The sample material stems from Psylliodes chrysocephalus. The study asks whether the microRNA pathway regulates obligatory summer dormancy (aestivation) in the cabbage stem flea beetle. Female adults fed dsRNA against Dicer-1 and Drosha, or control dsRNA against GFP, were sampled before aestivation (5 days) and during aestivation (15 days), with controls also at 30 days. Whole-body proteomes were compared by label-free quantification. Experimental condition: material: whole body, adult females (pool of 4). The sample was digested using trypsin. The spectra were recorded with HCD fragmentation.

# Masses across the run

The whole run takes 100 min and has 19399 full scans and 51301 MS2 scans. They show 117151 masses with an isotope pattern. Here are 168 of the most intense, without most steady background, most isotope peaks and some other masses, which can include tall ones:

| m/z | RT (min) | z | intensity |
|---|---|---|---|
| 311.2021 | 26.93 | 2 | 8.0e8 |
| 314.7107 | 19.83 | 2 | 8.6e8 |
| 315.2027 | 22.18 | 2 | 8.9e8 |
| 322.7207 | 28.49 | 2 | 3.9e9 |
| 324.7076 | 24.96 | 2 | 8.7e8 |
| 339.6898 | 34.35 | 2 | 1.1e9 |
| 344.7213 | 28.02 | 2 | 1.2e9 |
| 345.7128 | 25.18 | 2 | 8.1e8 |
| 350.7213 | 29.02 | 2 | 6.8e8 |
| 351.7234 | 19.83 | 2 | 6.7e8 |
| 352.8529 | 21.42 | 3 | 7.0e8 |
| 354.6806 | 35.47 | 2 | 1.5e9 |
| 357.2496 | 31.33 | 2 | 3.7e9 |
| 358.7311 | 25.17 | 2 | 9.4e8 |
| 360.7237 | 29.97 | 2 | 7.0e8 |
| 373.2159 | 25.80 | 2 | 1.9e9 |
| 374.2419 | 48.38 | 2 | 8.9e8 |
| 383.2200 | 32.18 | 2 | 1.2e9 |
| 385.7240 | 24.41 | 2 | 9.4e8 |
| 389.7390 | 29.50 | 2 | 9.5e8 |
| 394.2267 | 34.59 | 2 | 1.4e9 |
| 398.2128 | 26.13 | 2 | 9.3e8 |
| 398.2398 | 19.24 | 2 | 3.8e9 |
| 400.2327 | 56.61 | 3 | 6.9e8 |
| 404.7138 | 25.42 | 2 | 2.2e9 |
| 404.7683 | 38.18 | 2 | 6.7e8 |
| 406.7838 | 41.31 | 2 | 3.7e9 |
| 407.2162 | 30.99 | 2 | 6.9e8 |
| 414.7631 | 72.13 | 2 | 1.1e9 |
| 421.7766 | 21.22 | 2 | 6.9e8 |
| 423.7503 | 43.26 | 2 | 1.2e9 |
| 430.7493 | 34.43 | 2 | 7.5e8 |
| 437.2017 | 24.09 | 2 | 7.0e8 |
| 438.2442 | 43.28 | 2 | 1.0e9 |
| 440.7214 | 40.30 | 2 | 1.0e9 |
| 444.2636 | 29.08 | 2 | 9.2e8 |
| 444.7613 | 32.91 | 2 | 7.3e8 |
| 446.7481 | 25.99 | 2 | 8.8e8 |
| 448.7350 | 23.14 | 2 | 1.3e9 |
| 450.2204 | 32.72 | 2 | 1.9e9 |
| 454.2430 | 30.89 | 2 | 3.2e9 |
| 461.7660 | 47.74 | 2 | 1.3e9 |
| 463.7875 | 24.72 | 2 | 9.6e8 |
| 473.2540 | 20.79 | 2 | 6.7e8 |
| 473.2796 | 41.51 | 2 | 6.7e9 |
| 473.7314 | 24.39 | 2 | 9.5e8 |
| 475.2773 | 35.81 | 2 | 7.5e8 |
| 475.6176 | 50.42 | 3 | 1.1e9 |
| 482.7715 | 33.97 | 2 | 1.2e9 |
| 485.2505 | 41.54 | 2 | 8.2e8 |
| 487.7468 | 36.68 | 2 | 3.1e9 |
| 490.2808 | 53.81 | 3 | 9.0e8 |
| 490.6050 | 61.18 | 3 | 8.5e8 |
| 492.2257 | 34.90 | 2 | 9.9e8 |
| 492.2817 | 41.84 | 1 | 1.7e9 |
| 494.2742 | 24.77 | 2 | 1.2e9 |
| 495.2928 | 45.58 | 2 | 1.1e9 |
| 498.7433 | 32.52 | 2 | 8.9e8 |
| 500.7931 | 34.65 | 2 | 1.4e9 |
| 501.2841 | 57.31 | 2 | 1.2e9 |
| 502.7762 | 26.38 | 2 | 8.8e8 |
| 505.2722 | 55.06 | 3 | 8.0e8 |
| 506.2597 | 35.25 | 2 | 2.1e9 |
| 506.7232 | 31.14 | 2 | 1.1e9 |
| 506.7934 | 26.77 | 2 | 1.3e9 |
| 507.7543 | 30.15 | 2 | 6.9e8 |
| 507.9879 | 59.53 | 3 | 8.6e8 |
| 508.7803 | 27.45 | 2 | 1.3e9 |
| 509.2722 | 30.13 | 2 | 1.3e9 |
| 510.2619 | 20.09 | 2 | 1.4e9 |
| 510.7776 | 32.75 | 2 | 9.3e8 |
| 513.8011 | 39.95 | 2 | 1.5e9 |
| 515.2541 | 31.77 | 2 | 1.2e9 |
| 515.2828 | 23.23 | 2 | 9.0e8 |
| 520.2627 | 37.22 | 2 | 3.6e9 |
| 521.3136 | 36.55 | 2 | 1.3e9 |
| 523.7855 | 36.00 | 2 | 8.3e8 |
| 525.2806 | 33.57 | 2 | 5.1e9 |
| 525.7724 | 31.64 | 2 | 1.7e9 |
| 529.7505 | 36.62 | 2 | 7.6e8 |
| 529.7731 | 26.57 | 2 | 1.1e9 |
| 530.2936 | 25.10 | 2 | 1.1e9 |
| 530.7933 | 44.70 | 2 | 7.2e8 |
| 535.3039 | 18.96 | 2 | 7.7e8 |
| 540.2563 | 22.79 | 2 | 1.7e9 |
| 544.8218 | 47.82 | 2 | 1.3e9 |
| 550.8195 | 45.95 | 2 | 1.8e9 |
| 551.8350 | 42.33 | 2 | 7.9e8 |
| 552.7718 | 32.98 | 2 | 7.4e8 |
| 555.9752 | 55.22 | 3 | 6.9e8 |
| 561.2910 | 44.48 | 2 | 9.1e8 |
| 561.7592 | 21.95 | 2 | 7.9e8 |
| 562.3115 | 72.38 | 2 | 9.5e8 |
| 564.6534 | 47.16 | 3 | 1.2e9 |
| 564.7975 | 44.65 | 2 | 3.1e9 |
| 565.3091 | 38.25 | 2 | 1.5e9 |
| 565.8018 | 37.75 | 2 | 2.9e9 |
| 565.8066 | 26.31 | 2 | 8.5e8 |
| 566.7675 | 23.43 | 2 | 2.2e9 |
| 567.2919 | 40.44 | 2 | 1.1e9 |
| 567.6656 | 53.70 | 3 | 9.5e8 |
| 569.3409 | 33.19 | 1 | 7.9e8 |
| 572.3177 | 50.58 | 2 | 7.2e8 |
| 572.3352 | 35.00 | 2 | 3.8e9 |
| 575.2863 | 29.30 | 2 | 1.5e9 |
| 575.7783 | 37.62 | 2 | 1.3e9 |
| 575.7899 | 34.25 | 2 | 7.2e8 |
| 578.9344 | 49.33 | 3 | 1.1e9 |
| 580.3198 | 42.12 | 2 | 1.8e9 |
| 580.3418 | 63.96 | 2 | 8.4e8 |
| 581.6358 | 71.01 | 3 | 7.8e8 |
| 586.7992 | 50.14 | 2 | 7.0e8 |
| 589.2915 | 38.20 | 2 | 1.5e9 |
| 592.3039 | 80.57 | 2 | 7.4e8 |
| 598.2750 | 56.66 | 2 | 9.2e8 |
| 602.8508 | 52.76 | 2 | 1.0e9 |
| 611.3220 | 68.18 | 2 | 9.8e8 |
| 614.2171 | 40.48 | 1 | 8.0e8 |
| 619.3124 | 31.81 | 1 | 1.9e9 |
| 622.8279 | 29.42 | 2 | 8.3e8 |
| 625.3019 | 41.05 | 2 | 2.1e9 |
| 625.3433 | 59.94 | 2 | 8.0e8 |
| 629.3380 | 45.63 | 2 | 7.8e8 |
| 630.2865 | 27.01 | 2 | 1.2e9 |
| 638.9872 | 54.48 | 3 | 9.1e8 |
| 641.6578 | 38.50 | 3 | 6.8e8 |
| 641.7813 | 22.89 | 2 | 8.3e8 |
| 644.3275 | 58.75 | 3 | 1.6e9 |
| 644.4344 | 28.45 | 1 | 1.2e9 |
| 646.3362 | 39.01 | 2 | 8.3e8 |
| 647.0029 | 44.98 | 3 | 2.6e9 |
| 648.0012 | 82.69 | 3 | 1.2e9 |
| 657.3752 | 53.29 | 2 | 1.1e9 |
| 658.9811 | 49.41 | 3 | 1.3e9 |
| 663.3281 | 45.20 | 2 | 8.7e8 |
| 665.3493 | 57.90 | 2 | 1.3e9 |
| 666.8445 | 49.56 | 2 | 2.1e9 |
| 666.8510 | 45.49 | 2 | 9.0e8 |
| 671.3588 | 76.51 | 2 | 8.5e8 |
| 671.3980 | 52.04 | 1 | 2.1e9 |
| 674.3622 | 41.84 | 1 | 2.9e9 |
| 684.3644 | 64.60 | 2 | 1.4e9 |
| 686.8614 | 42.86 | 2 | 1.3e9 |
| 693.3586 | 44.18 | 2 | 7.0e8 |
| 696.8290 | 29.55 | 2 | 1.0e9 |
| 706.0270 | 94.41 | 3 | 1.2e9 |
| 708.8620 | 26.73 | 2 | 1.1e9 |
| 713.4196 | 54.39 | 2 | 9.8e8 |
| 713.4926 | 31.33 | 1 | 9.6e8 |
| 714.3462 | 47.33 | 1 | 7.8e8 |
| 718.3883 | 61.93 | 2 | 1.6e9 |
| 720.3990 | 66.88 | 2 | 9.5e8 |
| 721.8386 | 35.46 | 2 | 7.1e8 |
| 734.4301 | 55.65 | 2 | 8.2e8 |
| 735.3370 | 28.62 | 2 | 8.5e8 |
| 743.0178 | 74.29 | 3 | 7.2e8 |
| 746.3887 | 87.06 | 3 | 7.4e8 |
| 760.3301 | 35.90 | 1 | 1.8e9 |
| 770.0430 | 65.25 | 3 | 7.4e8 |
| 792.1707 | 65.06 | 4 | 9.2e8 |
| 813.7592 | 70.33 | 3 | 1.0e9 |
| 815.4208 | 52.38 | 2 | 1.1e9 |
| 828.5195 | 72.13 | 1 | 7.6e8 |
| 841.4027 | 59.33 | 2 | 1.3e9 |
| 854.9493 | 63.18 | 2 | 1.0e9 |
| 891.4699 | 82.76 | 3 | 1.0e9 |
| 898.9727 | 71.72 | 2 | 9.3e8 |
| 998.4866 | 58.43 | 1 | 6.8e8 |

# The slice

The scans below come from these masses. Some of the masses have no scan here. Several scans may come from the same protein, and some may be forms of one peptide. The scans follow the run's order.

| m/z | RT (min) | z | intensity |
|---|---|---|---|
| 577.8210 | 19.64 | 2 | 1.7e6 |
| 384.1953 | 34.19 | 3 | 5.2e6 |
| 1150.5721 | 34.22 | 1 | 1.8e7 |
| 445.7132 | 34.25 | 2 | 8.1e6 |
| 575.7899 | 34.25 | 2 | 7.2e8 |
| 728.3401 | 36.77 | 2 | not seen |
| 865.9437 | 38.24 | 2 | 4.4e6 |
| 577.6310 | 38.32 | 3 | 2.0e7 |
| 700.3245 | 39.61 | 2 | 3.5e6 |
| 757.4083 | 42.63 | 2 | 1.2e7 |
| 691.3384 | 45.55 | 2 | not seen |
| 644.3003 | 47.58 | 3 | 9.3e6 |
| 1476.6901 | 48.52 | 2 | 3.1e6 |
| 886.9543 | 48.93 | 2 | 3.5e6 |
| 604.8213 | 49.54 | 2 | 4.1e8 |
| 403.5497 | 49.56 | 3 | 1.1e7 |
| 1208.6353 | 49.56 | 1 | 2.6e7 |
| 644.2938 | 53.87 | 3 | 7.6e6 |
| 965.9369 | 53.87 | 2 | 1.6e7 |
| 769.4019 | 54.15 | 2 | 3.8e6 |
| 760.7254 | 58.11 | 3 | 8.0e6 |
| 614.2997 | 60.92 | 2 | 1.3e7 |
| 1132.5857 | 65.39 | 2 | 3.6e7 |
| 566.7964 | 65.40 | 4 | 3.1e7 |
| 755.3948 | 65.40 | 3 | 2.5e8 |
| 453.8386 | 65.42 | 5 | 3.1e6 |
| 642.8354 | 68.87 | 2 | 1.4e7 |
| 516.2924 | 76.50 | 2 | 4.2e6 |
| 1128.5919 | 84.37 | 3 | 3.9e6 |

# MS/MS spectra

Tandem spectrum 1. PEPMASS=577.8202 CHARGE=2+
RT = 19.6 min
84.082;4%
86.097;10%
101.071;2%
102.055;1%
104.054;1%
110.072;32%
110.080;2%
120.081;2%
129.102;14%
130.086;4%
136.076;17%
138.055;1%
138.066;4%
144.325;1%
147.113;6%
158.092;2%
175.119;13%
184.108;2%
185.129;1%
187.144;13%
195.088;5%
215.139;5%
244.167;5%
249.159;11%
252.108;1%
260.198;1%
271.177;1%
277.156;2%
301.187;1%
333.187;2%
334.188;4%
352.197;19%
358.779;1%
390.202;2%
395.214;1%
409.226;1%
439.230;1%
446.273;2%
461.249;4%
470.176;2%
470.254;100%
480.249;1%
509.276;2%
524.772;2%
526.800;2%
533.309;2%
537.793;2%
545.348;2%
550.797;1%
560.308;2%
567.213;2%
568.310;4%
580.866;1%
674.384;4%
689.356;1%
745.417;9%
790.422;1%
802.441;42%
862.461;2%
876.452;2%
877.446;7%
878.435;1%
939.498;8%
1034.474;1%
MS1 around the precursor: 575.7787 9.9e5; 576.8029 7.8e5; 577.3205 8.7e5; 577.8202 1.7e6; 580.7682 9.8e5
Ion assignments: 175.119 (y1 +R), 333.187 (y3 +GT), 446.273 (y4 +L), 545.348 (y5 +V), 674.384 (y6 +E), 745.417 (y7 +A), 802.441 (y8 +G), 939.498 (y9 +H), 470.254 (y9 2+), 526.800 (y10 2+ +L), 215.139 (b2 +TL), 352.197 (b3 +H), 409.226 (b4 +G), 480.249 (b5 +A), 158.092 (y1-NH3), 461.249 (y9-H2O 2+), 334.188 (b3-H2O), 187.144 (a2), 568.310 (p-H2O 2+), 195.088 (int. HG), 86.097 (Imm-L/I), 102.055 (Imm-E), 110.072 (Imm-H)
First choice: TLHGAEVLGTR selected as M+1
Assignment confidence: 99%
Not ruled out: n/a

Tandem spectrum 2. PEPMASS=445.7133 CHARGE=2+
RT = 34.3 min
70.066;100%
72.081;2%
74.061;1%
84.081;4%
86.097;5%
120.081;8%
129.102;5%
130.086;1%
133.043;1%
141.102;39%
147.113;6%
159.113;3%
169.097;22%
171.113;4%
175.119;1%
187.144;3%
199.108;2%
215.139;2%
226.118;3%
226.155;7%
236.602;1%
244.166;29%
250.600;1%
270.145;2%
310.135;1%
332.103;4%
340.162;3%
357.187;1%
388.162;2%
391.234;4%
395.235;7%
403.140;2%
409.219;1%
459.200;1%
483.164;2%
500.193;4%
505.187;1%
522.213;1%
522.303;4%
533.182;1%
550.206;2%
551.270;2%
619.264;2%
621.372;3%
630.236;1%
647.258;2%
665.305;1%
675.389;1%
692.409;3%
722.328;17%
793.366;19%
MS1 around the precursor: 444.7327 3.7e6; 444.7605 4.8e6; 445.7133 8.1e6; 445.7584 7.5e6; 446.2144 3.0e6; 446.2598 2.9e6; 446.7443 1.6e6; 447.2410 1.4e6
Ion assignments: 147.113 (y1 +K), 244.166 (y2 +P), 391.234 (y3 +F), 551.270 (y4 +C[+57.0215]), 665.305 (y5 +N), 722.328 (y6 +G), 793.366 (y7 +A), 169.097 (b2 +PA), 226.118 (b3 +G), 340.162 (b4 +N), 500.193 (b5 +C[+57.0215]), 647.258 (b6 +F), 129.102 (y1-H2O), 130.086 (y1-NH3), 226.155 (y2-H2O), 483.164 (b5-NH3), 630.236 (b6-NH3), 141.102 (a2), 619.264 (a6), 332.103 (int. GNC[+57.0215]), 403.140 (int. AGNC[+57.0215]), 70.066 (Imm-P), 84.081 (Imm-K-NH3), 120.081 (Imm-F), 133.043 (Imm-C(cam))
First choice: PAGNC[+57.0215]FPK
Assignment confidence: 99%
Not ruled out: n/a

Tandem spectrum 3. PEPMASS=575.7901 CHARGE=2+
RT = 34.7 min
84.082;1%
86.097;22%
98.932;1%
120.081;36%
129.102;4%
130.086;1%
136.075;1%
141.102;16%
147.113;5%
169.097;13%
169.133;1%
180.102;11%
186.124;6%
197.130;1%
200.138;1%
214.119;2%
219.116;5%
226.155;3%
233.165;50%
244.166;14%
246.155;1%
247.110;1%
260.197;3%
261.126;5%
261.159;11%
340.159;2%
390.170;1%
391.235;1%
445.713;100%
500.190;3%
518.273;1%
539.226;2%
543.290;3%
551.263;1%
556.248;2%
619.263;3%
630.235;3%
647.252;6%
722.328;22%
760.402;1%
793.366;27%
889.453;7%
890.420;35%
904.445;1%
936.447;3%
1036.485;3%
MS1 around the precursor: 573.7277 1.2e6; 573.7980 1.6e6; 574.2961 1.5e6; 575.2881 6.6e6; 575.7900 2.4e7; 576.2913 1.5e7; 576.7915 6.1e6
Relative to scan 2, this peptide measures about 260.15 Da heavier. The two peak together, so the shorter may have broken off the longer in the ion source. Recurring here: that scan's y1, y2, y3, y4, y6 and y7.
Ion assignments: 147.113 (y1 +K), 244.166 (y2 +P), 391.235 (y3 +F), 551.263 (y4 +C[+57.0215]), 722.328 (y6 +GN), 793.366 (y7 +A), 890.420 (y8 +P), 445.713 (y8 2+), 261.159 (b2 +FL), 129.102 (y1-H2O), 130.086 (y1-NH3), 226.155 (y2-H2O), 233.165 (a2), 141.102 (int. PA-CO), 169.097 (int. PA), 340.159 (int. PAGN), 500.190 (int. PAGNC[+57.0215]), 84.082 (Imm-K-NH3), 86.097 (Imm-L/I), 120.081 (Imm-F)
First choice: FLPAGNC[+57.0215]FPK
Assignment confidence: 99%
Not ruled out: n/a

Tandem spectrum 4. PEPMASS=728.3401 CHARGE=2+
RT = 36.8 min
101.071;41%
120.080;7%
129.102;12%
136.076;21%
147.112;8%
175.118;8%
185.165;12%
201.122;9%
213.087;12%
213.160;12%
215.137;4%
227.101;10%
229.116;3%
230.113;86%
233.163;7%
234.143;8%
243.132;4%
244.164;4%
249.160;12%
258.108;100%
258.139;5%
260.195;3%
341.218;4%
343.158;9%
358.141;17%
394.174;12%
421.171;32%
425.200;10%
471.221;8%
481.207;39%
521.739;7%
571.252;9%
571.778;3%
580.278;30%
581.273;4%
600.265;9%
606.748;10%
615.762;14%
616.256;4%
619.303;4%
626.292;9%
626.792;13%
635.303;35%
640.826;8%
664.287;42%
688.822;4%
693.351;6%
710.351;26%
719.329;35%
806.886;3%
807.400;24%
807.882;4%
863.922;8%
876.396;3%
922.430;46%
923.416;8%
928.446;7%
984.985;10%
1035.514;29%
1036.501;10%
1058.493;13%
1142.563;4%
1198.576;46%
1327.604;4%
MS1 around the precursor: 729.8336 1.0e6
Ion assignments: 147.112 (y1 +K), 234.143 (y2 +S), 394.174 (y3 +C[+57.0215]), 481.207 (y4 +S), 580.278 (y5 +V), 693.351 (y6 +I), 807.400 (y7 +N), 922.430 (y8 +D), 1035.514 (y9 +I), 1198.576 (y10 +Y), 1327.604 (y11 +E), 258.108 (b2 +[+57.0215]-AE), 421.171 (b3 +Y), 876.396 (b7), 129.102 (y1-H2O), 101.071 (a1), 230.113 (a2), 719.329 (p-H2O 2+), 185.165 (int. IV-CO), 201.122 (int. ID-CO), 213.160 (int. IV), 229.116 (int. ID), 343.158 (int. IDN), 136.076 (Imm-Y)
First choice: [+57.0215]-AEYIDNIVSC[+57.0215]SK
Assignment confidence: 75%
Not ruled out: AE[+57.0215]YIDNIVSC[+57.0215]SK - 5%
The doubt is over which residue is modified.

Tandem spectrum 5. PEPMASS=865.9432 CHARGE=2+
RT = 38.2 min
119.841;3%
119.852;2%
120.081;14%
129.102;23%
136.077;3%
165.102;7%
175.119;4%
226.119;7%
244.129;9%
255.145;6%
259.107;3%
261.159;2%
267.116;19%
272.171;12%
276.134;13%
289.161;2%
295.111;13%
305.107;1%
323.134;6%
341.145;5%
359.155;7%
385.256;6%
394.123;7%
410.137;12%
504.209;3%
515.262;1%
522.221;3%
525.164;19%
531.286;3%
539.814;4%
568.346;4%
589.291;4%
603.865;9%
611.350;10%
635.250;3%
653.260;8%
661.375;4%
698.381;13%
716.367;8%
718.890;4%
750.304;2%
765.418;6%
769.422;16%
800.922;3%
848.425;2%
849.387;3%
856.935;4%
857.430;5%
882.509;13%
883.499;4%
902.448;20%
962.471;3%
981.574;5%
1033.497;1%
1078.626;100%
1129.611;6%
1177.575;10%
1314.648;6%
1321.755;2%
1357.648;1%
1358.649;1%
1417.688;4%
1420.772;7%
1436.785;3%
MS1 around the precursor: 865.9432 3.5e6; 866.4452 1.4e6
Ion assignments: 175.119 (y1 +R), 272.171 (y2 +P), 385.256 (y3 +I), 611.350 (y5 +PE), 698.381 (y6 +S), 769.422 (y7 +A), 882.509 (y8 +L), 981.574 (y9 +V), 1078.626 (y10 +P), 539.814 (y10 2+), 603.865 (y11 2+ +K), 1321.755 (y12 +D), 661.375 (y12 2+), 1436.785 (y13 +D), 718.890 (y13 2+), 295.111 (b2 +MY), 410.137 (b3 +D), 525.164 (b4 +D), 653.260 (b5 +K), 750.304 (b6 +P), 849.387 (b7 +V), 962.471 (b8 +L), 1033.497 (b9 +A), 255.145 (y2-NH3), 635.250 (b5-H2O), 267.116 (a2), 856.935 (p-H2O 2+), 857.430 (p-NH3 2+), 244.129 (int. DK), 359.155 (int. DDK), 394.123 (int. YDD), 522.221 (int. YDDK), 136.077 (Imm-Y)
First choice: MYDDKPVLASPEIPR
Assignment confidence: 99%
Not ruled out: n/a

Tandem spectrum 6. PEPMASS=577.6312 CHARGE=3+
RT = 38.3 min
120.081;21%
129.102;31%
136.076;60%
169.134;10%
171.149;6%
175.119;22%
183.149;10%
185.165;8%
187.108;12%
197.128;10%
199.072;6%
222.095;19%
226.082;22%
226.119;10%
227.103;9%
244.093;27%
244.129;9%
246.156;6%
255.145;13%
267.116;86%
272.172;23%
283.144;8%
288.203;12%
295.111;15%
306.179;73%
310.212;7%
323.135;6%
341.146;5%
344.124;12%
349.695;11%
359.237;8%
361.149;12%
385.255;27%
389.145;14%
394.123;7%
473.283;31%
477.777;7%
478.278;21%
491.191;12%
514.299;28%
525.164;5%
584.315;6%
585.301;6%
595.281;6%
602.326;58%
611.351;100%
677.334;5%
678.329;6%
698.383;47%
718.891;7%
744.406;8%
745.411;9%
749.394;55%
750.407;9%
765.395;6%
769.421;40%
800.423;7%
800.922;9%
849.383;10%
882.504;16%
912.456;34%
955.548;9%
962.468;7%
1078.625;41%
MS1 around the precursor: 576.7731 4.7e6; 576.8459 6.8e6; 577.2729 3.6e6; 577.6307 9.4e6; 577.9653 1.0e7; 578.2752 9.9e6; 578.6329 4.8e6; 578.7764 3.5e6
The same neutral mass as scan 5, in a different charge state and at about the same time. Shared peaks include scan 5's y2, y3, y5, y6, y7, y8, y10 and y13 2+.
Ion assignments: 175.119 (y1 +R), 272.172 (y2 +P), 385.255 (y3 +I), 514.299 (y4 +E), 611.351 (y5 +P), 306.179 (y5 2+), 698.383 (y6 +S), 349.695 (y6 2+), 769.421 (y7 +A), 882.504 (y8 +L), 1078.625 (y10 +PV), 718.891 (y13 2+ +DDK), 800.423 (y14 2+ +Y), 295.111 (b2 +MY), 525.164 (b4 +DD), 849.383 (b7 +KPV), 962.468 (b8 +L), 255.145 (y2-NH3), 267.116 (a2), 169.134 (int. PV-CO), 197.128 (int. PV), 227.103 (int. PE), 244.129 (int. DK), 310.212 (int. PVL), 394.123 (int. YDD), 136.076 (Imm-Y), 800.922 (y14 2+ isotope)
First choice: MYDDKPVLASPEIPR
Assignment confidence: 99%
Not ruled out: n/a

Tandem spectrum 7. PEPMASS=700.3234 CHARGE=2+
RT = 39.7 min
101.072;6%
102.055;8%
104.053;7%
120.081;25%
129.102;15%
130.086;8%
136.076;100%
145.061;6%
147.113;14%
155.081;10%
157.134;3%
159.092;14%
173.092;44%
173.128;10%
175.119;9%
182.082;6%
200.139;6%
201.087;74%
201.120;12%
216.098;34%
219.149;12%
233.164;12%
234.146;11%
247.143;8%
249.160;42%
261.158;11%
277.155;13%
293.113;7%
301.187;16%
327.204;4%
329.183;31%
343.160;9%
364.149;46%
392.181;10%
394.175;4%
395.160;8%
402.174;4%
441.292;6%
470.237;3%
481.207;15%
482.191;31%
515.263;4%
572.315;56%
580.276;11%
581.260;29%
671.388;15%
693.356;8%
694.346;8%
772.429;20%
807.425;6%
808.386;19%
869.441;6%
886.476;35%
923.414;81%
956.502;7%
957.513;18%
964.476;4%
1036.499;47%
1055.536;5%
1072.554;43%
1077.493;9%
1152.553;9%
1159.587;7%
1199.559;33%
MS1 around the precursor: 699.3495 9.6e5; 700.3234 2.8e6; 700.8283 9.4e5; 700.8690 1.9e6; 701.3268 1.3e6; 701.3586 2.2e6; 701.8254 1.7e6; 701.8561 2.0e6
Ion assignments: 147.113 (y1 +K), 234.146 (y2 +S), 394.175 (y3 +C[+57.0215]), 481.207 (y4 +S), 580.276 (y5 +V), 693.356 (y6 +I), 808.386 (y7 +N[+0.9840]), 923.414 (y8 +D), 1036.499 (y9 +I), 1199.559 (y10 +Y), 201.087 (b2 +AE), 364.149 (b3 +Y), 129.102 (y1-H2O), 130.086 (y1-NH3), 173.092 (a2), 249.160 (int. YI-CO), 277.155 (int. YI), 293.113 (int. EY), 392.181 (int. YID), 102.055 (Imm-E), 136.076 (Imm-Y)
First choice: AEYIDN[+0.9840]IVSC[+57.0215]SK
Assignment confidence: 90%
Not ruled out: n/a

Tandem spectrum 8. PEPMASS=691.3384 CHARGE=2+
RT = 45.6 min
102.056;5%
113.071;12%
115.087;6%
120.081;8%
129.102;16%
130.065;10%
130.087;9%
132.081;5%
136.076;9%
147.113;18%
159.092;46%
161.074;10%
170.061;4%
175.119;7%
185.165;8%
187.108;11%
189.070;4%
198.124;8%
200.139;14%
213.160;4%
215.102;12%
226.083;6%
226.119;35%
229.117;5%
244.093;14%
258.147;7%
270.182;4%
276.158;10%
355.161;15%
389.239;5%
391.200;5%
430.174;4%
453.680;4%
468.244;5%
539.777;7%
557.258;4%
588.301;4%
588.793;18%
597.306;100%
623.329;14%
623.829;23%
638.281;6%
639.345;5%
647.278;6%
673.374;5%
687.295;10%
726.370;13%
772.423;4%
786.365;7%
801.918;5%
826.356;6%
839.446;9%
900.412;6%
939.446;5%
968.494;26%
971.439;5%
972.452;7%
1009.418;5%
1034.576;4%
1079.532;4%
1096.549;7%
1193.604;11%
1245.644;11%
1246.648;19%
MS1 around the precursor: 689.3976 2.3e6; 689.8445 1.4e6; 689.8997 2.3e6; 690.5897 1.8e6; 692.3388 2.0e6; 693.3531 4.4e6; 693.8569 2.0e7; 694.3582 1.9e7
Ion assignments: 147.113 (y1 +K), 276.158 (y2 +E), 389.239 (y3 +I), 639.345 (y5 +SY), 726.370 (y6 +S), 839.446 (y7 +L), 968.494 (y8 +E), 1096.549 (y9 +Q), 1193.604 (y10 +P), 597.306 (y10 2+), 189.070 (b2 +GM), 129.102 (y1-H2O), 130.087 (y1-NH3), 258.147 (y2-H2O), 1079.532 (y9-NH3), 539.777 (y9-H2O 2+), 588.301 (y10-H2O 2+), 588.793 (y10-NH3 2+), 161.074 (a2), 355.161 (int. PQE), 468.244 (int. PQEL), 102.056 (Imm-E), 136.076 (Imm-Y)
First choice: GMPQELSSYIEK
Assignment confidence: 99%
Not ruled out: n/a

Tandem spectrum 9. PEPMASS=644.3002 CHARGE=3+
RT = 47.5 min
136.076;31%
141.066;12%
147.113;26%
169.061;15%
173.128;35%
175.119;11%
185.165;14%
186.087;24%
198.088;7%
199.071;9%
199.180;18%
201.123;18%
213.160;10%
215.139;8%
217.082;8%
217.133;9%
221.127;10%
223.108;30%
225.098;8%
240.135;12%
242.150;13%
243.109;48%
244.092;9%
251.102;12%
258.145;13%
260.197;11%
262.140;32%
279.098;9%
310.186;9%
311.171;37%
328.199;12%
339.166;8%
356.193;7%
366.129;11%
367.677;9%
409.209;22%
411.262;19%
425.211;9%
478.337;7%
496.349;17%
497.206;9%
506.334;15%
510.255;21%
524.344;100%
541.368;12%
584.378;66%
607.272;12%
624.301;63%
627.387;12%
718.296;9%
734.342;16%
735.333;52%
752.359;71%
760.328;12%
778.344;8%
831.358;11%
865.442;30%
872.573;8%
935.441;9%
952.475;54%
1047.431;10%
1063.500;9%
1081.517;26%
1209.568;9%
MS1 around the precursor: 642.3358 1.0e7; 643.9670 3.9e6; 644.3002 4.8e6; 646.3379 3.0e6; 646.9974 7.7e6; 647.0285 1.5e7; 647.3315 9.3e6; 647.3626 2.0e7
Ion assignments: 147.113 (y1 +K), 262.140 (y2 +D), 409.209 (y3 +F), 510.255 (y4 +T), 624.301 (y5 +N), 752.359 (y6 +Q), 865.442 (y7 +L), 952.475 (y8 +S), 1081.517 (y9 +E), 1209.568 (y11 +GA), 186.087 (b2 +AN), 243.109 (b3 +G), 356.193 (b4 +L), 778.344 (b8), 607.272 (y5-NH3), 734.342 (y6-H2O), 735.333 (y6-NH3), 367.677 (y6-H2O 2+), 935.441 (y8-NH3), 1063.500 (y9-H2O), 169.061 (b2-NH3), 225.098 (b3-H2O), 339.166 (b4-NH3), 425.211 (b5-H2O), 760.328 (b8-H2O), 831.358 (b9-H2O), 1047.431 (b11-H2O), 328.199 (a4), 173.128 (int. LS-CO), 199.071 (int. ES-H2O), 201.123 (int. LS), 217.082 (int. ES), 223.108 (int. SY-CO), 240.135 (int. GLS-H2O), 242.150 (int. LQ), 244.092 (int. DGA), 251.102 (int. SY), 258.145 (int. GLS), 279.098 (int. YD), 366.129 (int. SYD), 136.076 (Imm-Y)
First choice: ANGLSYDGAESLQNTFDK selected as M+1
Assignment confidence: 99%
Not ruled out: n/a

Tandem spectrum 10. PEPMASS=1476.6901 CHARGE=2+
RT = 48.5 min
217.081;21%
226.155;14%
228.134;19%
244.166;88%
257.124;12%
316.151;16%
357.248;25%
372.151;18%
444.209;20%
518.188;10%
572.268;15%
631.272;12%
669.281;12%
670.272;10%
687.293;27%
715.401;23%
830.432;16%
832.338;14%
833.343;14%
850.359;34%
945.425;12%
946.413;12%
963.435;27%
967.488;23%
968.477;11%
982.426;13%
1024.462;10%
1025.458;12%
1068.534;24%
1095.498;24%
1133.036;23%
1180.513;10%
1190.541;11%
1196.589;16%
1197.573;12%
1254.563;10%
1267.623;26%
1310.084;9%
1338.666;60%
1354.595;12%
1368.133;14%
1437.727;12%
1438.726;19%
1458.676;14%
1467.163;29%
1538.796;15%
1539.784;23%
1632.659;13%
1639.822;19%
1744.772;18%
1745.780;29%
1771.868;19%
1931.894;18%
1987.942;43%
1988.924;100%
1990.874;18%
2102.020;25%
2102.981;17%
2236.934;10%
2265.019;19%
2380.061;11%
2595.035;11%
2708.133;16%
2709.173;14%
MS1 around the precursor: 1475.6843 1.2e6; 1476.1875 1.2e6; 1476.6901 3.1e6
Ion assignments: 244.166 (y2 +PK), 357.248 (y3 +I), 715.401 (y6 +TQE), 830.432 (y7 +D), 967.488 (y8 +H), 1068.534 (y9 +T), 1196.589 (y10 +Q), 1267.623 (y11 +A), 1338.666 (y12 +A), 1437.727 (y13 +V), 1538.796 (y14 +T), 1639.822 (y15 +T), 1987.942 (y18 +GC[+57.0215]M), 217.081 (b2 +SE), 316.151 (b3 +V), 444.209 (b4 +Q), 572.268 (b5 +Q), 687.293 (b6 +D), 850.359 (b7 +Y), 963.435 (b8 +I), 1180.513 (b10 +GC[+57.0215]), 226.155 (y2-H2O), 669.281 (b6-H2O), 670.272 (b6-NH3), 832.338 (b7-H2O), 833.343 (b7-NH3), 945.425 (b8-H2O), 946.413 (b8-NH3), 1467.163 (p-NH3 2+), 228.134 (int. VQ), 257.124 (int. QQ), 372.151 (int. QQD), 1438.726 (y13 isotope)
First choice: SEVQQDYIGC[+57.0215]MTTVAAQTHDTQEIPK selected as M+2
Assignment confidence: 80%
Not ruled out: SEVQQDYIGC[+57.0215]MTTVAAQ[+0.9840]THDTQEIPK selected as M+1 - 15%
Either deamidation, or the instrument picked a heavier isotope.

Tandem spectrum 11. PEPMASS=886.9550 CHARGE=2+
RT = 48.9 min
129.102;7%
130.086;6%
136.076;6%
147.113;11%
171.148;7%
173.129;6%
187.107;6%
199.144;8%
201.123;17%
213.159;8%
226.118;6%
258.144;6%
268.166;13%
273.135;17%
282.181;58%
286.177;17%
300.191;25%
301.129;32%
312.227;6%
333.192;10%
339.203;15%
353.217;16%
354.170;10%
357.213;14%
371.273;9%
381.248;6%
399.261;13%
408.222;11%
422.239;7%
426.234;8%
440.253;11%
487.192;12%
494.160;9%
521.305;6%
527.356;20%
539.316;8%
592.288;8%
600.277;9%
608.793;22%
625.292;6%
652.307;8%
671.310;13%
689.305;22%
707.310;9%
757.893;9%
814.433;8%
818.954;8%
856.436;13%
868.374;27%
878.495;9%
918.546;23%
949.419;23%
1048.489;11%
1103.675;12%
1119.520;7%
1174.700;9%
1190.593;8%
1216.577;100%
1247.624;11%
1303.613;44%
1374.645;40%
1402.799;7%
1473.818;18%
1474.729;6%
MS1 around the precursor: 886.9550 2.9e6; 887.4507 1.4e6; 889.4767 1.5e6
Ion assignments: 147.113 (y1 +K), 333.192 (y2 +W), 592.288 (y4 +QM), 949.419 (y7 +NQD), 1048.489 (y8 +V), 1119.520 (y9 +A), 1216.577 (y10 +P), 608.793 (y10 2+), 1303.613 (y11 +S), 652.307 (y11 2+), 1374.645 (y12 +A), 201.123 (b2 +LS), 300.191 (b3 +V), 399.261 (b4 +V), 129.102 (y1-H2O), 130.086 (y1-NH3), 689.305 (y5-H2O), 600.277 (y10-NH3 2+), 282.181 (b3-H2O), 381.248 (b4-H2O), 539.316 (b6-H2O), 173.129 (a2), 171.148 (int. VV-CO), 187.107 (int. SV), 199.144 (int. VV), 258.144 (int. VAS), 268.166 (int. PAV), 286.177 (int. SVV), 357.213 (int. SVVA), 625.292 (int. PAVNQD)
First choice: LSVVASPAVNQDQMWK
Assignment confidence: 99%
Not ruled out: n/a

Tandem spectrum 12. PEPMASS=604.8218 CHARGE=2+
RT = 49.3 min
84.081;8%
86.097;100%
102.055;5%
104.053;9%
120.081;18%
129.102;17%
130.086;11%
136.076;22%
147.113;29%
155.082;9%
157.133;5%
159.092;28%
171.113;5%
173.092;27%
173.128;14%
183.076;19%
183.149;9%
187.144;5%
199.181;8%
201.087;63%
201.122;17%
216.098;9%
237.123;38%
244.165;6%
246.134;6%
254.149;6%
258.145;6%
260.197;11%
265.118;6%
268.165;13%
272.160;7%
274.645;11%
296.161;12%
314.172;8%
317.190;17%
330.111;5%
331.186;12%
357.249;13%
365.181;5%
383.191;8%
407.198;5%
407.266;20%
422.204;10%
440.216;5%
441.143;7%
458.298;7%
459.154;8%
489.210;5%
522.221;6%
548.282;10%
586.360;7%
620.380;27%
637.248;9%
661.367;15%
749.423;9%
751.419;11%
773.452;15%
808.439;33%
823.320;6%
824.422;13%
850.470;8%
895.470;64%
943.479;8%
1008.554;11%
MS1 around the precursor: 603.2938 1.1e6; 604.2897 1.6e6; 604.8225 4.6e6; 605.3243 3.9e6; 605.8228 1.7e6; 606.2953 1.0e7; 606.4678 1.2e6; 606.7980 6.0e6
Ion assignments: 147.113 (y1 +K), 260.197 (y2 +L), 407.266 (y3 +F), 620.380 (y6 +GGV), 751.419 (y7 +M), 808.439 (y8 +G), 895.470 (y9 +S), 1008.554 (y10 +I), 201.087 (b2 +EA), 314.172 (b3 +I), 129.102 (y1-H2O), 130.086 (y1-NH3), 183.076 (b2-H2O), 296.161 (b3-H2O), 383.191 (b4-H2O), 440.216 (b5-H2O), 102.055 (a1), 173.092 (a2), 173.128 (int. IS-CO), 201.122 (int. IS), 254.149 (int. AIS-H2O), 258.145 (int. ISG), 272.160 (int. AIS), 84.081 (Imm-K-NH3), 86.097 (Imm-L/I), 104.053 (Imm-M), 120.081 (Imm-F)
First choice: EAISGMGGVFLK
Assignment confidence: 99%
Not ruled out: n/a

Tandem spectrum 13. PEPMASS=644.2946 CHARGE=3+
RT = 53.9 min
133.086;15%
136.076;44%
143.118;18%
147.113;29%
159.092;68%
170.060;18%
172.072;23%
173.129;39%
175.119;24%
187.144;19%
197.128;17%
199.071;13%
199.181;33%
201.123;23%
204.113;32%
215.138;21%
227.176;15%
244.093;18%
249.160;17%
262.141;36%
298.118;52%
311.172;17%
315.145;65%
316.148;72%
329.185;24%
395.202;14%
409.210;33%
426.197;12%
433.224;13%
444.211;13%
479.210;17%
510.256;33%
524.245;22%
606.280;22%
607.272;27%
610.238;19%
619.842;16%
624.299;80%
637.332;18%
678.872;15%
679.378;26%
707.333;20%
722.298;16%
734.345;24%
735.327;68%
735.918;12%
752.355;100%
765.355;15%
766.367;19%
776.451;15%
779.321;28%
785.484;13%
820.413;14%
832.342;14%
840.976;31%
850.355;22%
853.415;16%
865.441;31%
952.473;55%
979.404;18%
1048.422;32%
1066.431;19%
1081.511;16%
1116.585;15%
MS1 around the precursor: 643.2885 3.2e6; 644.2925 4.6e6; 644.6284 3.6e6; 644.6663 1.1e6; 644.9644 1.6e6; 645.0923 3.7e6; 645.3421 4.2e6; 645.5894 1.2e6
Ion assignments: 147.113 (y1 +K), 262.141 (y2 +D), 409.210 (y3 +F), 510.256 (y4 +T), 624.299 (y5 +N), 752.355 (y6 +Q), 865.441 (y7 +L), 433.224 (y7 2+), 952.473 (y8 +S), 1081.511 (y9 +E), 244.093 (b3 +AN[+0.9840]G), 444.211 (b5 +LS), 607.272 (b6 +Y), 722.298 (b7 +D), 779.321 (b8 +G), 850.355 (b9 +A), 979.404 (b10 +E), 1066.431 (b11 +S), 734.345 (y6-H2O), 735.327 (y6-NH3), 426.197 (b5-H2O), 832.342 (b9-H2O), 1048.422 (b11-H2O), 173.129 (int. LS-CO), 201.123 (int. LS), 479.210 (int. LSYD), 136.076 (Imm-Y)
First choice: AN[+0.9840]GLSYDGAESLQNTFDK
Assignment confidence: 98%
Not ruled out: n/a

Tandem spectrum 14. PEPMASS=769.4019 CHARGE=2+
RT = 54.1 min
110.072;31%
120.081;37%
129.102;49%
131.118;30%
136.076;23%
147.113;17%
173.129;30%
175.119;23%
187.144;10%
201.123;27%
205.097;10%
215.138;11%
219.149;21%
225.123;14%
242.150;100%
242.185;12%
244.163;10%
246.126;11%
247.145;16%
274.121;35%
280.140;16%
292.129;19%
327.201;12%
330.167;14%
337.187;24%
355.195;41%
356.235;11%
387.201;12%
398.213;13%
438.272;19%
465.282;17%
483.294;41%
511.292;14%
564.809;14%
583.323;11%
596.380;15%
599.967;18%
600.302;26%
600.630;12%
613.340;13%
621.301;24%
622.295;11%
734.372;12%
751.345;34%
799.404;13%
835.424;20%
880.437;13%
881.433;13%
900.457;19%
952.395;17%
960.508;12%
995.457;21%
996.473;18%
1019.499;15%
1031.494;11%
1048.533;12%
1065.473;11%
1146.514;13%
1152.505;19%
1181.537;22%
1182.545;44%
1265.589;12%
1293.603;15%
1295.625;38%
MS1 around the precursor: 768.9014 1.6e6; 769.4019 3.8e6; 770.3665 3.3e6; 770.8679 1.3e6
Ion assignments: 147.113 (y1 +K), 398.213 (y3 +HN), 511.292 (y4 +L), 1019.499 (y8), 205.097 (b2 +FG), 292.129 (b3 +S), 129.102 (y1-H2O), 274.121 (b3-H2O), 387.201 (b4-H2O), 110.072 (Imm-H), 120.081 (Imm-F), 136.076 (Imm-Y)
First choice: FGSLIDVYMLHNK selected as M+1
Assignment confidence: 75%
Not ruled out: n/a

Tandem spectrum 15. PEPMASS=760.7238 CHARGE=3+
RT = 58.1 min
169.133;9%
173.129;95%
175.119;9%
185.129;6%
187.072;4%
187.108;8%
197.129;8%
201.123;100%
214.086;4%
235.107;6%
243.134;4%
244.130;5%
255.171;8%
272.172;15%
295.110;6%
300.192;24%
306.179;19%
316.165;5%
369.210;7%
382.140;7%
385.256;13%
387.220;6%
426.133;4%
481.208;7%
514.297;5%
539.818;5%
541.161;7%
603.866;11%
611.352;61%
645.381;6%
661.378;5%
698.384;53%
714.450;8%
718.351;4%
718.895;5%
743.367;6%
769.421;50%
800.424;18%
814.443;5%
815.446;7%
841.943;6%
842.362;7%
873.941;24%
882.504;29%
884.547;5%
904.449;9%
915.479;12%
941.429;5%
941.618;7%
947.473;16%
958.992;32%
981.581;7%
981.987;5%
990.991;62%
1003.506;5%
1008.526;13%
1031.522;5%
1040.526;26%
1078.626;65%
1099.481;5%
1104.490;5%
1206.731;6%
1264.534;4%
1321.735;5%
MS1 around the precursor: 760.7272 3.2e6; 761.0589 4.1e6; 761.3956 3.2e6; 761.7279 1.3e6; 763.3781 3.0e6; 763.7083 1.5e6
Compared with scan 5, the neutral mass is about 549.28 Da heavier. The peaks in common include that scan's y7, y8, y9, y10, y10 2+, y11 2+, y12 2+ and y13 2+.
Ion assignments: 175.119 (y1 +R), 272.172 (y2 +P), 385.256 (y3 +I), 514.297 (y4 +E), 611.352 (y5 +P), 306.179 (y5 2+), 698.384 (y6 +S), 769.421 (y7 +A), 882.504 (y8 +L), 981.581 (y9 +V), 1078.626 (y10 +P), 539.818 (y10 2+), 1206.731 (y11 +K), 603.866 (y11 2+), 661.378 (y12 2+ +D), 718.895 (y13 2+ +D), 800.424 (y14 2+ +Y), 873.941 (y15 2+ +M[+15.9949]), 947.473 (y16 2+ +F), 990.991 (y17 2+ +S), 1040.526 (y18 2+ +V), 201.123 (b2 +SL), 300.192 (b3 +V), 387.220 (b4 +S), 841.943 (y15-CH4SO 2+), 915.479 (y16-CH4SO 2+), 958.992 (y17-CH4SO 2+), 981.987 (y17-H2O 2+), 1008.526 (y18-CH4SO 2+), 1031.522 (y18-H2O 2+), 369.210 (b4-H2O), 173.129 (a2), 169.133 (int. PV-CO), 185.129 (int. LA), 187.108 (int. VS), 197.129 (int. PV), 235.107 (int. SF), 243.134 (int. EI), 244.130 (int. DK), 295.110 (int. FM[+15.9949]), 426.133 (int. M[+15.9949]YD), 541.161 (int. M[+15.9949]YDD)
First choice: SLVSFM[+15.9949]YDDKPVLASPEIPR
Assignment confidence: 99%
Not ruled out: n/a

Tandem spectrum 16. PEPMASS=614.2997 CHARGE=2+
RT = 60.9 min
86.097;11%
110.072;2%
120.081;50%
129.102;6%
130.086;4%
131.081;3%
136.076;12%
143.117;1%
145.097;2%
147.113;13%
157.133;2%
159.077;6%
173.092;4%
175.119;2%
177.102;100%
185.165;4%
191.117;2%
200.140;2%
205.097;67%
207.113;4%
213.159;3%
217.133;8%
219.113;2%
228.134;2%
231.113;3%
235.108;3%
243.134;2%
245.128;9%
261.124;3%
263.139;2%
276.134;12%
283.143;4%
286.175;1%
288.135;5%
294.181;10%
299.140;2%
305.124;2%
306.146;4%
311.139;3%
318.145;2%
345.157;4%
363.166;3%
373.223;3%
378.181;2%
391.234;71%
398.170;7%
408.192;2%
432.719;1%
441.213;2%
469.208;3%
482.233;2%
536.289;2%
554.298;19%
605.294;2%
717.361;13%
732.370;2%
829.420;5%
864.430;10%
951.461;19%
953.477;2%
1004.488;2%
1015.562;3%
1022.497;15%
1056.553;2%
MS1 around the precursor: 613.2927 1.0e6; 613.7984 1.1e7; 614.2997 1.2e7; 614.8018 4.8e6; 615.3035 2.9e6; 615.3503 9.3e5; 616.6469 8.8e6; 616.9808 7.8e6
Ion assignments: 147.113 (y1 +K), 294.181 (y2 +F), 391.234 (y3 +P), 554.298 (y4 +Y), 717.361 (y5 +Y), 864.430 (y6 +F), 432.719 (y6 2+), 951.461 (y7 +S), 1022.497 (y8 +A), 205.097 (b2 +GF), 276.134 (b3 +A), 363.166 (b4 +S), 129.102 (y1-H2O), 130.086 (y1-NH3), 373.223 (y3-H2O), 536.289 (y4-H2O), 1004.488 (y8-H2O), 345.157 (b4-H2O), 177.102 (a2), 131.081 (int. AS-CO), 159.077 (int. AS), 191.117 (int. FA-CO), 207.113 (int. SF-CO), 217.133 (int. PF-CO), 219.113 (int. FA), 235.108 (int. SF), 245.128 (int. PF), 261.124 (int. YP), 283.143 (int. FY-CO), 288.135 (int. FAS-H2O), 306.146 (int. FAS), 311.139 (int. FY), 398.170 (int. SFY), 408.192 (int. YPF), 469.208 (int. ASFY), 120.081 (Imm-F), 136.076 (Imm-Y)
First choice: GFASFYYPFK selected as M+1
Assignment confidence: 99%
Not ruled out: n/a

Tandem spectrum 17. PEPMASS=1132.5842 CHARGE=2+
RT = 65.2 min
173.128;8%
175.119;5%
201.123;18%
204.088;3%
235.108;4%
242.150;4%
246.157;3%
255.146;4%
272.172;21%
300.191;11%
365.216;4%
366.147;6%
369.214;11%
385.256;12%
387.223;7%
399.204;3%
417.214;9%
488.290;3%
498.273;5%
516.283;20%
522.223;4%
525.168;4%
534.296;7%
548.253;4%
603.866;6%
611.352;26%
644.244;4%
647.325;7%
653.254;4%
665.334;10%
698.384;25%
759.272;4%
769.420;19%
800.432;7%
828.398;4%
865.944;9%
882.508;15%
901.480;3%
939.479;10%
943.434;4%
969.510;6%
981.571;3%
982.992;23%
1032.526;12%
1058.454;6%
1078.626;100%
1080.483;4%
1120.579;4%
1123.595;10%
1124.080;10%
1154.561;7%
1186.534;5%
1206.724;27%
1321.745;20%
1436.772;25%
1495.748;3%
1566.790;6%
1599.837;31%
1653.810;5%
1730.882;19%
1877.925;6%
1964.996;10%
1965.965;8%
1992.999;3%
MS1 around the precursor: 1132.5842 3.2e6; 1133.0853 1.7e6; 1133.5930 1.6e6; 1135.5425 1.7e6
Compared with scan 15, this peptide measures about 16.00 Da lighter. The peaks in common include that scan's y5, y6, y7, y8, y9, y10, y11 and y11 2+. Shifted by that mass, divided by the ion's charge: that scan's y15 2+ to 865.944, y16 2+ to 939.479, y17 2+ to 982.992, y18 2+ to 1032.526.
Ion assignments: 175.119 (y1 +R), 272.172 (y2 +P), 385.256 (y3 +I), 611.352 (y5 +PE), 698.384 (y6 +S), 769.420 (y7 +A), 882.508 (y8 +L), 981.571 (y9 +V), 1078.626 (y10 +P), 1206.724 (y11 +K), 603.866 (y11 2+), 1321.745 (y12 +D), 1436.772 (y13 +D), 1599.837 (y14 +Y), 1730.882 (y15 +M), 865.944 (y15 2+), 939.479 (y16 2+ +F), 1964.996 (y17 +S), 982.992 (y17 2+), 1032.526 (y18 2+ +V), 201.123 (b2 +SL), 300.191 (b3 +V), 387.223 (b4 +S), 534.296 (b5 +F), 665.334 (b6 +M), 828.398 (b7 +Y), 1058.454 (b9 +DD), 1186.534 (b10 +K), 1495.748 (b13 +PVL), 1566.790 (b14 +A), 1653.810 (b15 +S), 1992.999 (b18 +PEI), 255.146 (y2-NH3), 369.214 (b4-H2O), 516.283 (b5-H2O), 647.325 (b6-H2O), 173.128 (a2), 1124.080 (p-NH3 2+), 235.108 (int. SF), 366.147 (int. SFM), 522.223 (int. YDDK), 525.168 (int. MYDD)
First choice: SLVSFMYDDKPVLASPEIPR
Assignment confidence: 99%
Not ruled out: n/a

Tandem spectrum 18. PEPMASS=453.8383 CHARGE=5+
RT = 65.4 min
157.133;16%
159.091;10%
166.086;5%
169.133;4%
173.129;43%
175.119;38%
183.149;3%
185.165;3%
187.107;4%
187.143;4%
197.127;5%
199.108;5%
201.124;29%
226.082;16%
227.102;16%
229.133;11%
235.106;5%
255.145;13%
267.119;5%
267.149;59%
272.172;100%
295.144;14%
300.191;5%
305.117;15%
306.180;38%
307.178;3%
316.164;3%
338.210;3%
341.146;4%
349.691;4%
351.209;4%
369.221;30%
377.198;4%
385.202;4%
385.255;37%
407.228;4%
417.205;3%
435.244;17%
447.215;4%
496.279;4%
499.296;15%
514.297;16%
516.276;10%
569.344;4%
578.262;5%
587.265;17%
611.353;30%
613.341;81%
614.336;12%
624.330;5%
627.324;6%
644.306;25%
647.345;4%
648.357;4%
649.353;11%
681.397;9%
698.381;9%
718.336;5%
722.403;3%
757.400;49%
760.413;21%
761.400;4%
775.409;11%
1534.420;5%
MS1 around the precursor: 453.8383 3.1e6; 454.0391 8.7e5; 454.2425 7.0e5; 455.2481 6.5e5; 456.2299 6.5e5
Ion assignments: 175.119 (y1 +R), 272.172 (y2 +P), 385.255 (y3 +I), 514.297 (y4 +E), 611.353 (y5 +P), 306.180 (y5 2+), 698.381 (y6 +S), 349.691 (y6 2+), 201.124 (b2 +SL), 300.191 (b3 +V), 255.145 (y2-NH3), 516.276 (b5-H2O), 173.129 (a2)
First choice: SLVSFMYDDKPVLASPEIPR selected as M+1
Assignment confidence: 90%
Not ruled out: n/a

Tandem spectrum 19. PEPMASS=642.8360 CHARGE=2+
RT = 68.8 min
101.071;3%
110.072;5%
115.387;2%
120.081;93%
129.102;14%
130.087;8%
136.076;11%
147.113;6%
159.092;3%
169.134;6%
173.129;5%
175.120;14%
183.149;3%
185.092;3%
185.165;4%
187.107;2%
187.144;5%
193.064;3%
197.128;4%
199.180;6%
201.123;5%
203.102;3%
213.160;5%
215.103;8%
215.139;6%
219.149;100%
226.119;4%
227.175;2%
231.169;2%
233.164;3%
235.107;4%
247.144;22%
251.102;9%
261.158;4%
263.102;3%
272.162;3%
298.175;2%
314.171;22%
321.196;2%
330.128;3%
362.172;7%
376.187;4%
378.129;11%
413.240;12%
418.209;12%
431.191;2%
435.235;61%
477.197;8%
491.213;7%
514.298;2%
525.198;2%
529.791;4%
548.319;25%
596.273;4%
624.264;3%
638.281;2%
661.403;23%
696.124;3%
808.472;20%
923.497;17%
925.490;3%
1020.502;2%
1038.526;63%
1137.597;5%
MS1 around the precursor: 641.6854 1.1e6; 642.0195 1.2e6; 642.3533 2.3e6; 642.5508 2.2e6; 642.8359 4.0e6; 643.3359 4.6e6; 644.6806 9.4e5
Ion assignments: 175.120 (y1 +R), 435.235 (y3 +PY), 548.319 (y4 +I), 661.403 (y5 +L), 808.472 (y6 +F), 923.497 (y7 +D), 1038.526 (y8 +D), 1137.597 (y9 +V), 247.144 (b2 +FV), 362.172 (b3 +D), 477.197 (b4 +D), 624.264 (b5 +F), 418.209 (y3-NH3), 219.149 (a2), 596.273 (a5), 187.107 (int. VD-CO), 199.180 (int. LI-CO), 215.103 (int. VD), 227.175 (int. LI), 233.164 (int. FL-CO), 235.107 (int. DF-CO), 261.158 (int. FL), 263.102 (int. DF), 330.128 (int. VDD), 376.187 (int. DFL), 378.129 (int. DDF), 491.213 (int. DDFL), 120.081 (Imm-F), 136.076 (Imm-Y)
First choice: FVDDFLIPYR
Assignment confidence: 99%
Not ruled out: n/a

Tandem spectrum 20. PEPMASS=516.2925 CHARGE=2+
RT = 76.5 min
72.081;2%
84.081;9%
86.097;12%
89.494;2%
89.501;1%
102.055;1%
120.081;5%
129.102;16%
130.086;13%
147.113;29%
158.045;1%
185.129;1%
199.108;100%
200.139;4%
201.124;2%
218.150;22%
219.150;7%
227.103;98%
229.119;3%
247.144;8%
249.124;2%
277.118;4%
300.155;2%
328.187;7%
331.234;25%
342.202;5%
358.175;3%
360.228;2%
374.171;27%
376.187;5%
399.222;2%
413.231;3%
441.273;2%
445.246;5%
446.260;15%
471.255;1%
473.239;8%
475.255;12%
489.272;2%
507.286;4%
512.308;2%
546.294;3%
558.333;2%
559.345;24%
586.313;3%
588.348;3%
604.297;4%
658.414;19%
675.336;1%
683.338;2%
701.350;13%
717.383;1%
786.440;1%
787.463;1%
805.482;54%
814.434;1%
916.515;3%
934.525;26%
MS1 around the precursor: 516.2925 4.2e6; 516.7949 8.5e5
Ion assignments: 147.113 (y1 +K), 218.150 (y2 +A), 331.234 (y3 +L), 446.260 (y4 +D), 559.345 (y5 +L), 658.414 (y6 +V), 805.482 (y7 +F), 934.525 (y8 +E), 227.103 (b2 +PE), 374.171 (b3 +F), 473.239 (b4 +V), 701.350 (b6 +LD), 814.434 (b7 +L), 129.102 (y1-H2O), 130.086 (y1-NH3), 200.139 (y2-H2O), 201.124 (y2-NH3), 916.515 (y8-H2O), 683.338 (b6-H2O), 199.108 (a2), 445.246 (a4), 786.440 (a7), 507.286 (p-H2O 2+), 185.129 (int. LA), 219.150 (int. FV-CO), 229.119 (int. LD), 247.144 (int. FV), 249.124 (int. EF-CO), 277.118 (int. EF), 300.155 (int. DLA), 328.187 (int. VLD), 342.202 (int. LDL), 358.175 (int. EFV-H2O), 360.228 (int. FVL), 376.187 (int. EFV), 441.273 (int. VLDL), 475.255 (int. FVLD), 489.272 (int. EFVL), 72.081 (Imm-V), 84.081 (Imm-K-NH3), 86.097 (Imm-L/I), 102.055 (Imm-E), 120.081 (Imm-F)
First choice: PEFVLDLAK
Assignment confidence: 99%
Not ruled out: n/a

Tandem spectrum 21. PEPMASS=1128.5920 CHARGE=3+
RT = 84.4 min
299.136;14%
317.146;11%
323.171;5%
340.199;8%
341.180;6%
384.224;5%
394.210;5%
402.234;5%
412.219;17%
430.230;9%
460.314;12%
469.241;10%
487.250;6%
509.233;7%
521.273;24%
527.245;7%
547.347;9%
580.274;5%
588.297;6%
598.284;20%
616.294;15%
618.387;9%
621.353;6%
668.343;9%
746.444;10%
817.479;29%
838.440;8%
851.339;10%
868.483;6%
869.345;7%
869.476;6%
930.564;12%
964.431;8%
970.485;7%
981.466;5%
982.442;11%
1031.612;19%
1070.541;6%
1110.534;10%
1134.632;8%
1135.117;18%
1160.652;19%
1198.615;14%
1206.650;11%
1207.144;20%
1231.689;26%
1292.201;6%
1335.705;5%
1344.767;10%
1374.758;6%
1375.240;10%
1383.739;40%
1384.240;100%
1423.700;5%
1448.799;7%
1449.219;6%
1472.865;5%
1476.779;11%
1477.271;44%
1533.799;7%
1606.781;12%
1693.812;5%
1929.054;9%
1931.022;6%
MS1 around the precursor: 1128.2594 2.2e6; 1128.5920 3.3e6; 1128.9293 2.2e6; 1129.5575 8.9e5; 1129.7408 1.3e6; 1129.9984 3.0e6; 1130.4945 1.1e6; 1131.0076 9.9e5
Ion assignments: 460.314 (y4), 547.347 (y5 +S), 618.387 (y6 +A), 746.444 (y7 +Q), 817.479 (y8 +A), 930.564 (y9 +I), 1031.612 (y10 +T), 1160.652 (y11 +E), 1231.689 (y12 +A), 1344.767 (y13 +L), 1929.054 (y18), 1135.117 (y21 2+ +PN[+0.9840]K), 1207.144 (y23 2+ +GS), 1292.201 (y25 2+ +GI), 1335.705 (y26 2+ +S), 1384.240 (y27 2+ +P), 1477.271 (y29 2+ +GE), 1533.799 (y30 2+ +L), 317.146 (b4), 430.230 (b5 +L), 487.250 (b6 +G), 616.294 (b7 +E), 970.485 (b11), 1198.615 (y23-NH3 2+), 1375.240 (y27-H2O 2+), 299.136 (b4-H2O), 412.219 (b5-H2O), 469.241 (b6-H2O), 598.284 (b7-H2O), 402.234 (a5), 588.297 (a7), 341.180 (int. PN[+0.9840]K), 384.224 (int. IAQA)
First choice: SAASLGEPSGIGSPN[+0.9840]KPDLMQLAETIAQASSLIK selected as M+1
Assignment confidence: 80%
Not ruled out: SAASLGEPSGIGSPNKPDLMQ[+0.9840]LAETIAQASSLIK selected as M+1 - 5%

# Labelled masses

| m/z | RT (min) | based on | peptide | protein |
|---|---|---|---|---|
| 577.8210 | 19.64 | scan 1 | TLHGAEVLGTR selected as M+1 | RRM domain-containing protein (A0A9P0CS20) |
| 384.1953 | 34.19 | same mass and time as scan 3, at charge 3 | FLPAGNC[+57.0215]FPK | Uncharacterized protein (A0A9P0GC37) |
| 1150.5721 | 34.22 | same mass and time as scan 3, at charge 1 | FLPAGNC[+57.0215]FPK | Uncharacterized protein (A0A9P0GC37) |
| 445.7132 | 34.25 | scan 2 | PAGNC[+57.0215]FPK | Uncharacterized protein (A0A9P0GC37) |
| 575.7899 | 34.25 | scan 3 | FLPAGNC[+57.0215]FPK | Uncharacterized protein (A0A9P0GC37) |
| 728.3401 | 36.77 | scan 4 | [+57.0215]-AEYIDNIVSC[+57.0215]SK (uncertain) | Uncharacterized protein (A0A9P0GC37), if the peptide is right |
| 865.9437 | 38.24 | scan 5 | MYDDKPVLASPEIPR | Uncharacterized protein (A0A9P0GC37) |
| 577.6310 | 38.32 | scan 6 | MYDDKPVLASPEIPR | Uncharacterized protein (A0A9P0GC37) |
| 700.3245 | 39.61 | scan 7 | AEYIDN[+0.9840]IVSC[+57.0215]SK | Uncharacterized protein (A0A9P0GC37) |
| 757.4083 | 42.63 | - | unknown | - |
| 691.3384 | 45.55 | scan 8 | GMPQELSSYIEK | Uncharacterized protein (A0A9P0CCU9) |
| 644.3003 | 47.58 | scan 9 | ANGLSYDGAESLQNTFDK selected as M+1 | Uncharacterized protein (A0A9P0GC37) |
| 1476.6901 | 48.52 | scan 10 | SEVQQDYIGC[+57.0215]MTTVAAQTHDTQEIPK selected as M+2 (uncertain) | Uncharacterized protein (A0A9P0GC37) |
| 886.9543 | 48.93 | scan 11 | LSVVASPAVNQDQMWK | RRM domain-containing protein (A0A9P0CS20) |
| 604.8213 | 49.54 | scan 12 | EAISGMGGVFLK | Uncharacterized protein (A0A9P0GC37) |
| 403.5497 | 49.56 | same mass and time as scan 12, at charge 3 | EAISGMGGVFLK | Uncharacterized protein (A0A9P0GC37) |
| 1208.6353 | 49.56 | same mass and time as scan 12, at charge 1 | EAISGMGGVFLK | Uncharacterized protein (A0A9P0GC37) |
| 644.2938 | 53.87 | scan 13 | AN[+0.9840]GLSYDGAESLQNTFDK | Uncharacterized protein (A0A9P0GC37) |
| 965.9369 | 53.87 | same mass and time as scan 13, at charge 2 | AN[+0.9840]GLSYDGAESLQNTFDK | Uncharacterized protein (A0A9P0GC37) |
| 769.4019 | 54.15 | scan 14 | FGSLIDVYMLHNK selected as M+1 (uncertain) | RRM domain-containing protein (A0A9P0CS20), if the peptide is right |
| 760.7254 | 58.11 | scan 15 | SLVSFM[+15.9949]YDDKPVLASPEIPR | Uncharacterized protein (A0A9P0GC37) |
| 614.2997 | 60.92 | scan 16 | GFASFYYPFK selected as M+1 | Uncharacterized protein (A0A9P0CCU9) |
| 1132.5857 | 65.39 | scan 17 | SLVSFMYDDKPVLASPEIPR | Uncharacterized protein (A0A9P0GC37) |
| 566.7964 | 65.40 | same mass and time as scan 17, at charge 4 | SLVSFMYDDKPVLASPEIPR | Uncharacterized protein (A0A9P0GC37) |
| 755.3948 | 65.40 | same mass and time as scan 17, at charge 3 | SLVSFMYDDKPVLASPEIPR | Uncharacterized protein (A0A9P0GC37) |
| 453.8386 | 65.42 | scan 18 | SLVSFMYDDKPVLASPEIPR selected as M+1 | Uncharacterized protein (A0A9P0GC37) |
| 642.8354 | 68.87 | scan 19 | FVDDFLIPYR | Uncharacterized protein (A0A9P0CCU9) |
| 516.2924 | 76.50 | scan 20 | PEFVLDLAK | Uncharacterized protein (A0A9P0GC37) |
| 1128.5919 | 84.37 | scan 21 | SAASLGEPSGIGSPN[+0.9840]KPDLMQLAETIAQASSLIK selected as M+1 (uncertain) | RRM domain-containing protein (A0A9P0CS20) |

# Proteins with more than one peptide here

- Scans 1, 11 and 21: 3 peptides of RRM domain-containing protein (PSYICH_LOCUS6091, A0A9P0CS20). These scans cover residues 230-245, 322-355 and 453-463 of its 484 residues. Scan 14 may belong here too.
- Scans 2, 3, 5, 6, 7, 9, 10, 12, 13, 15, 17, 18 and 20: 9 peptides of Uncharacterized protein (PSYICH_LOCUS6820, A0A9P0GC37). These scans cover residues 33-44, 56-73, 89-100, 118-146, 154-179 and 188-197 of its 229 residues. Scan 4 may belong here too.
- Scans 8, 16 and 19: 3 peptides of Uncharacterized protein (PSYICH_LOCUS640, A0A9P0CCU9). These scans cover residues 130-139, 208-219 and 254-263 of its 368 residues.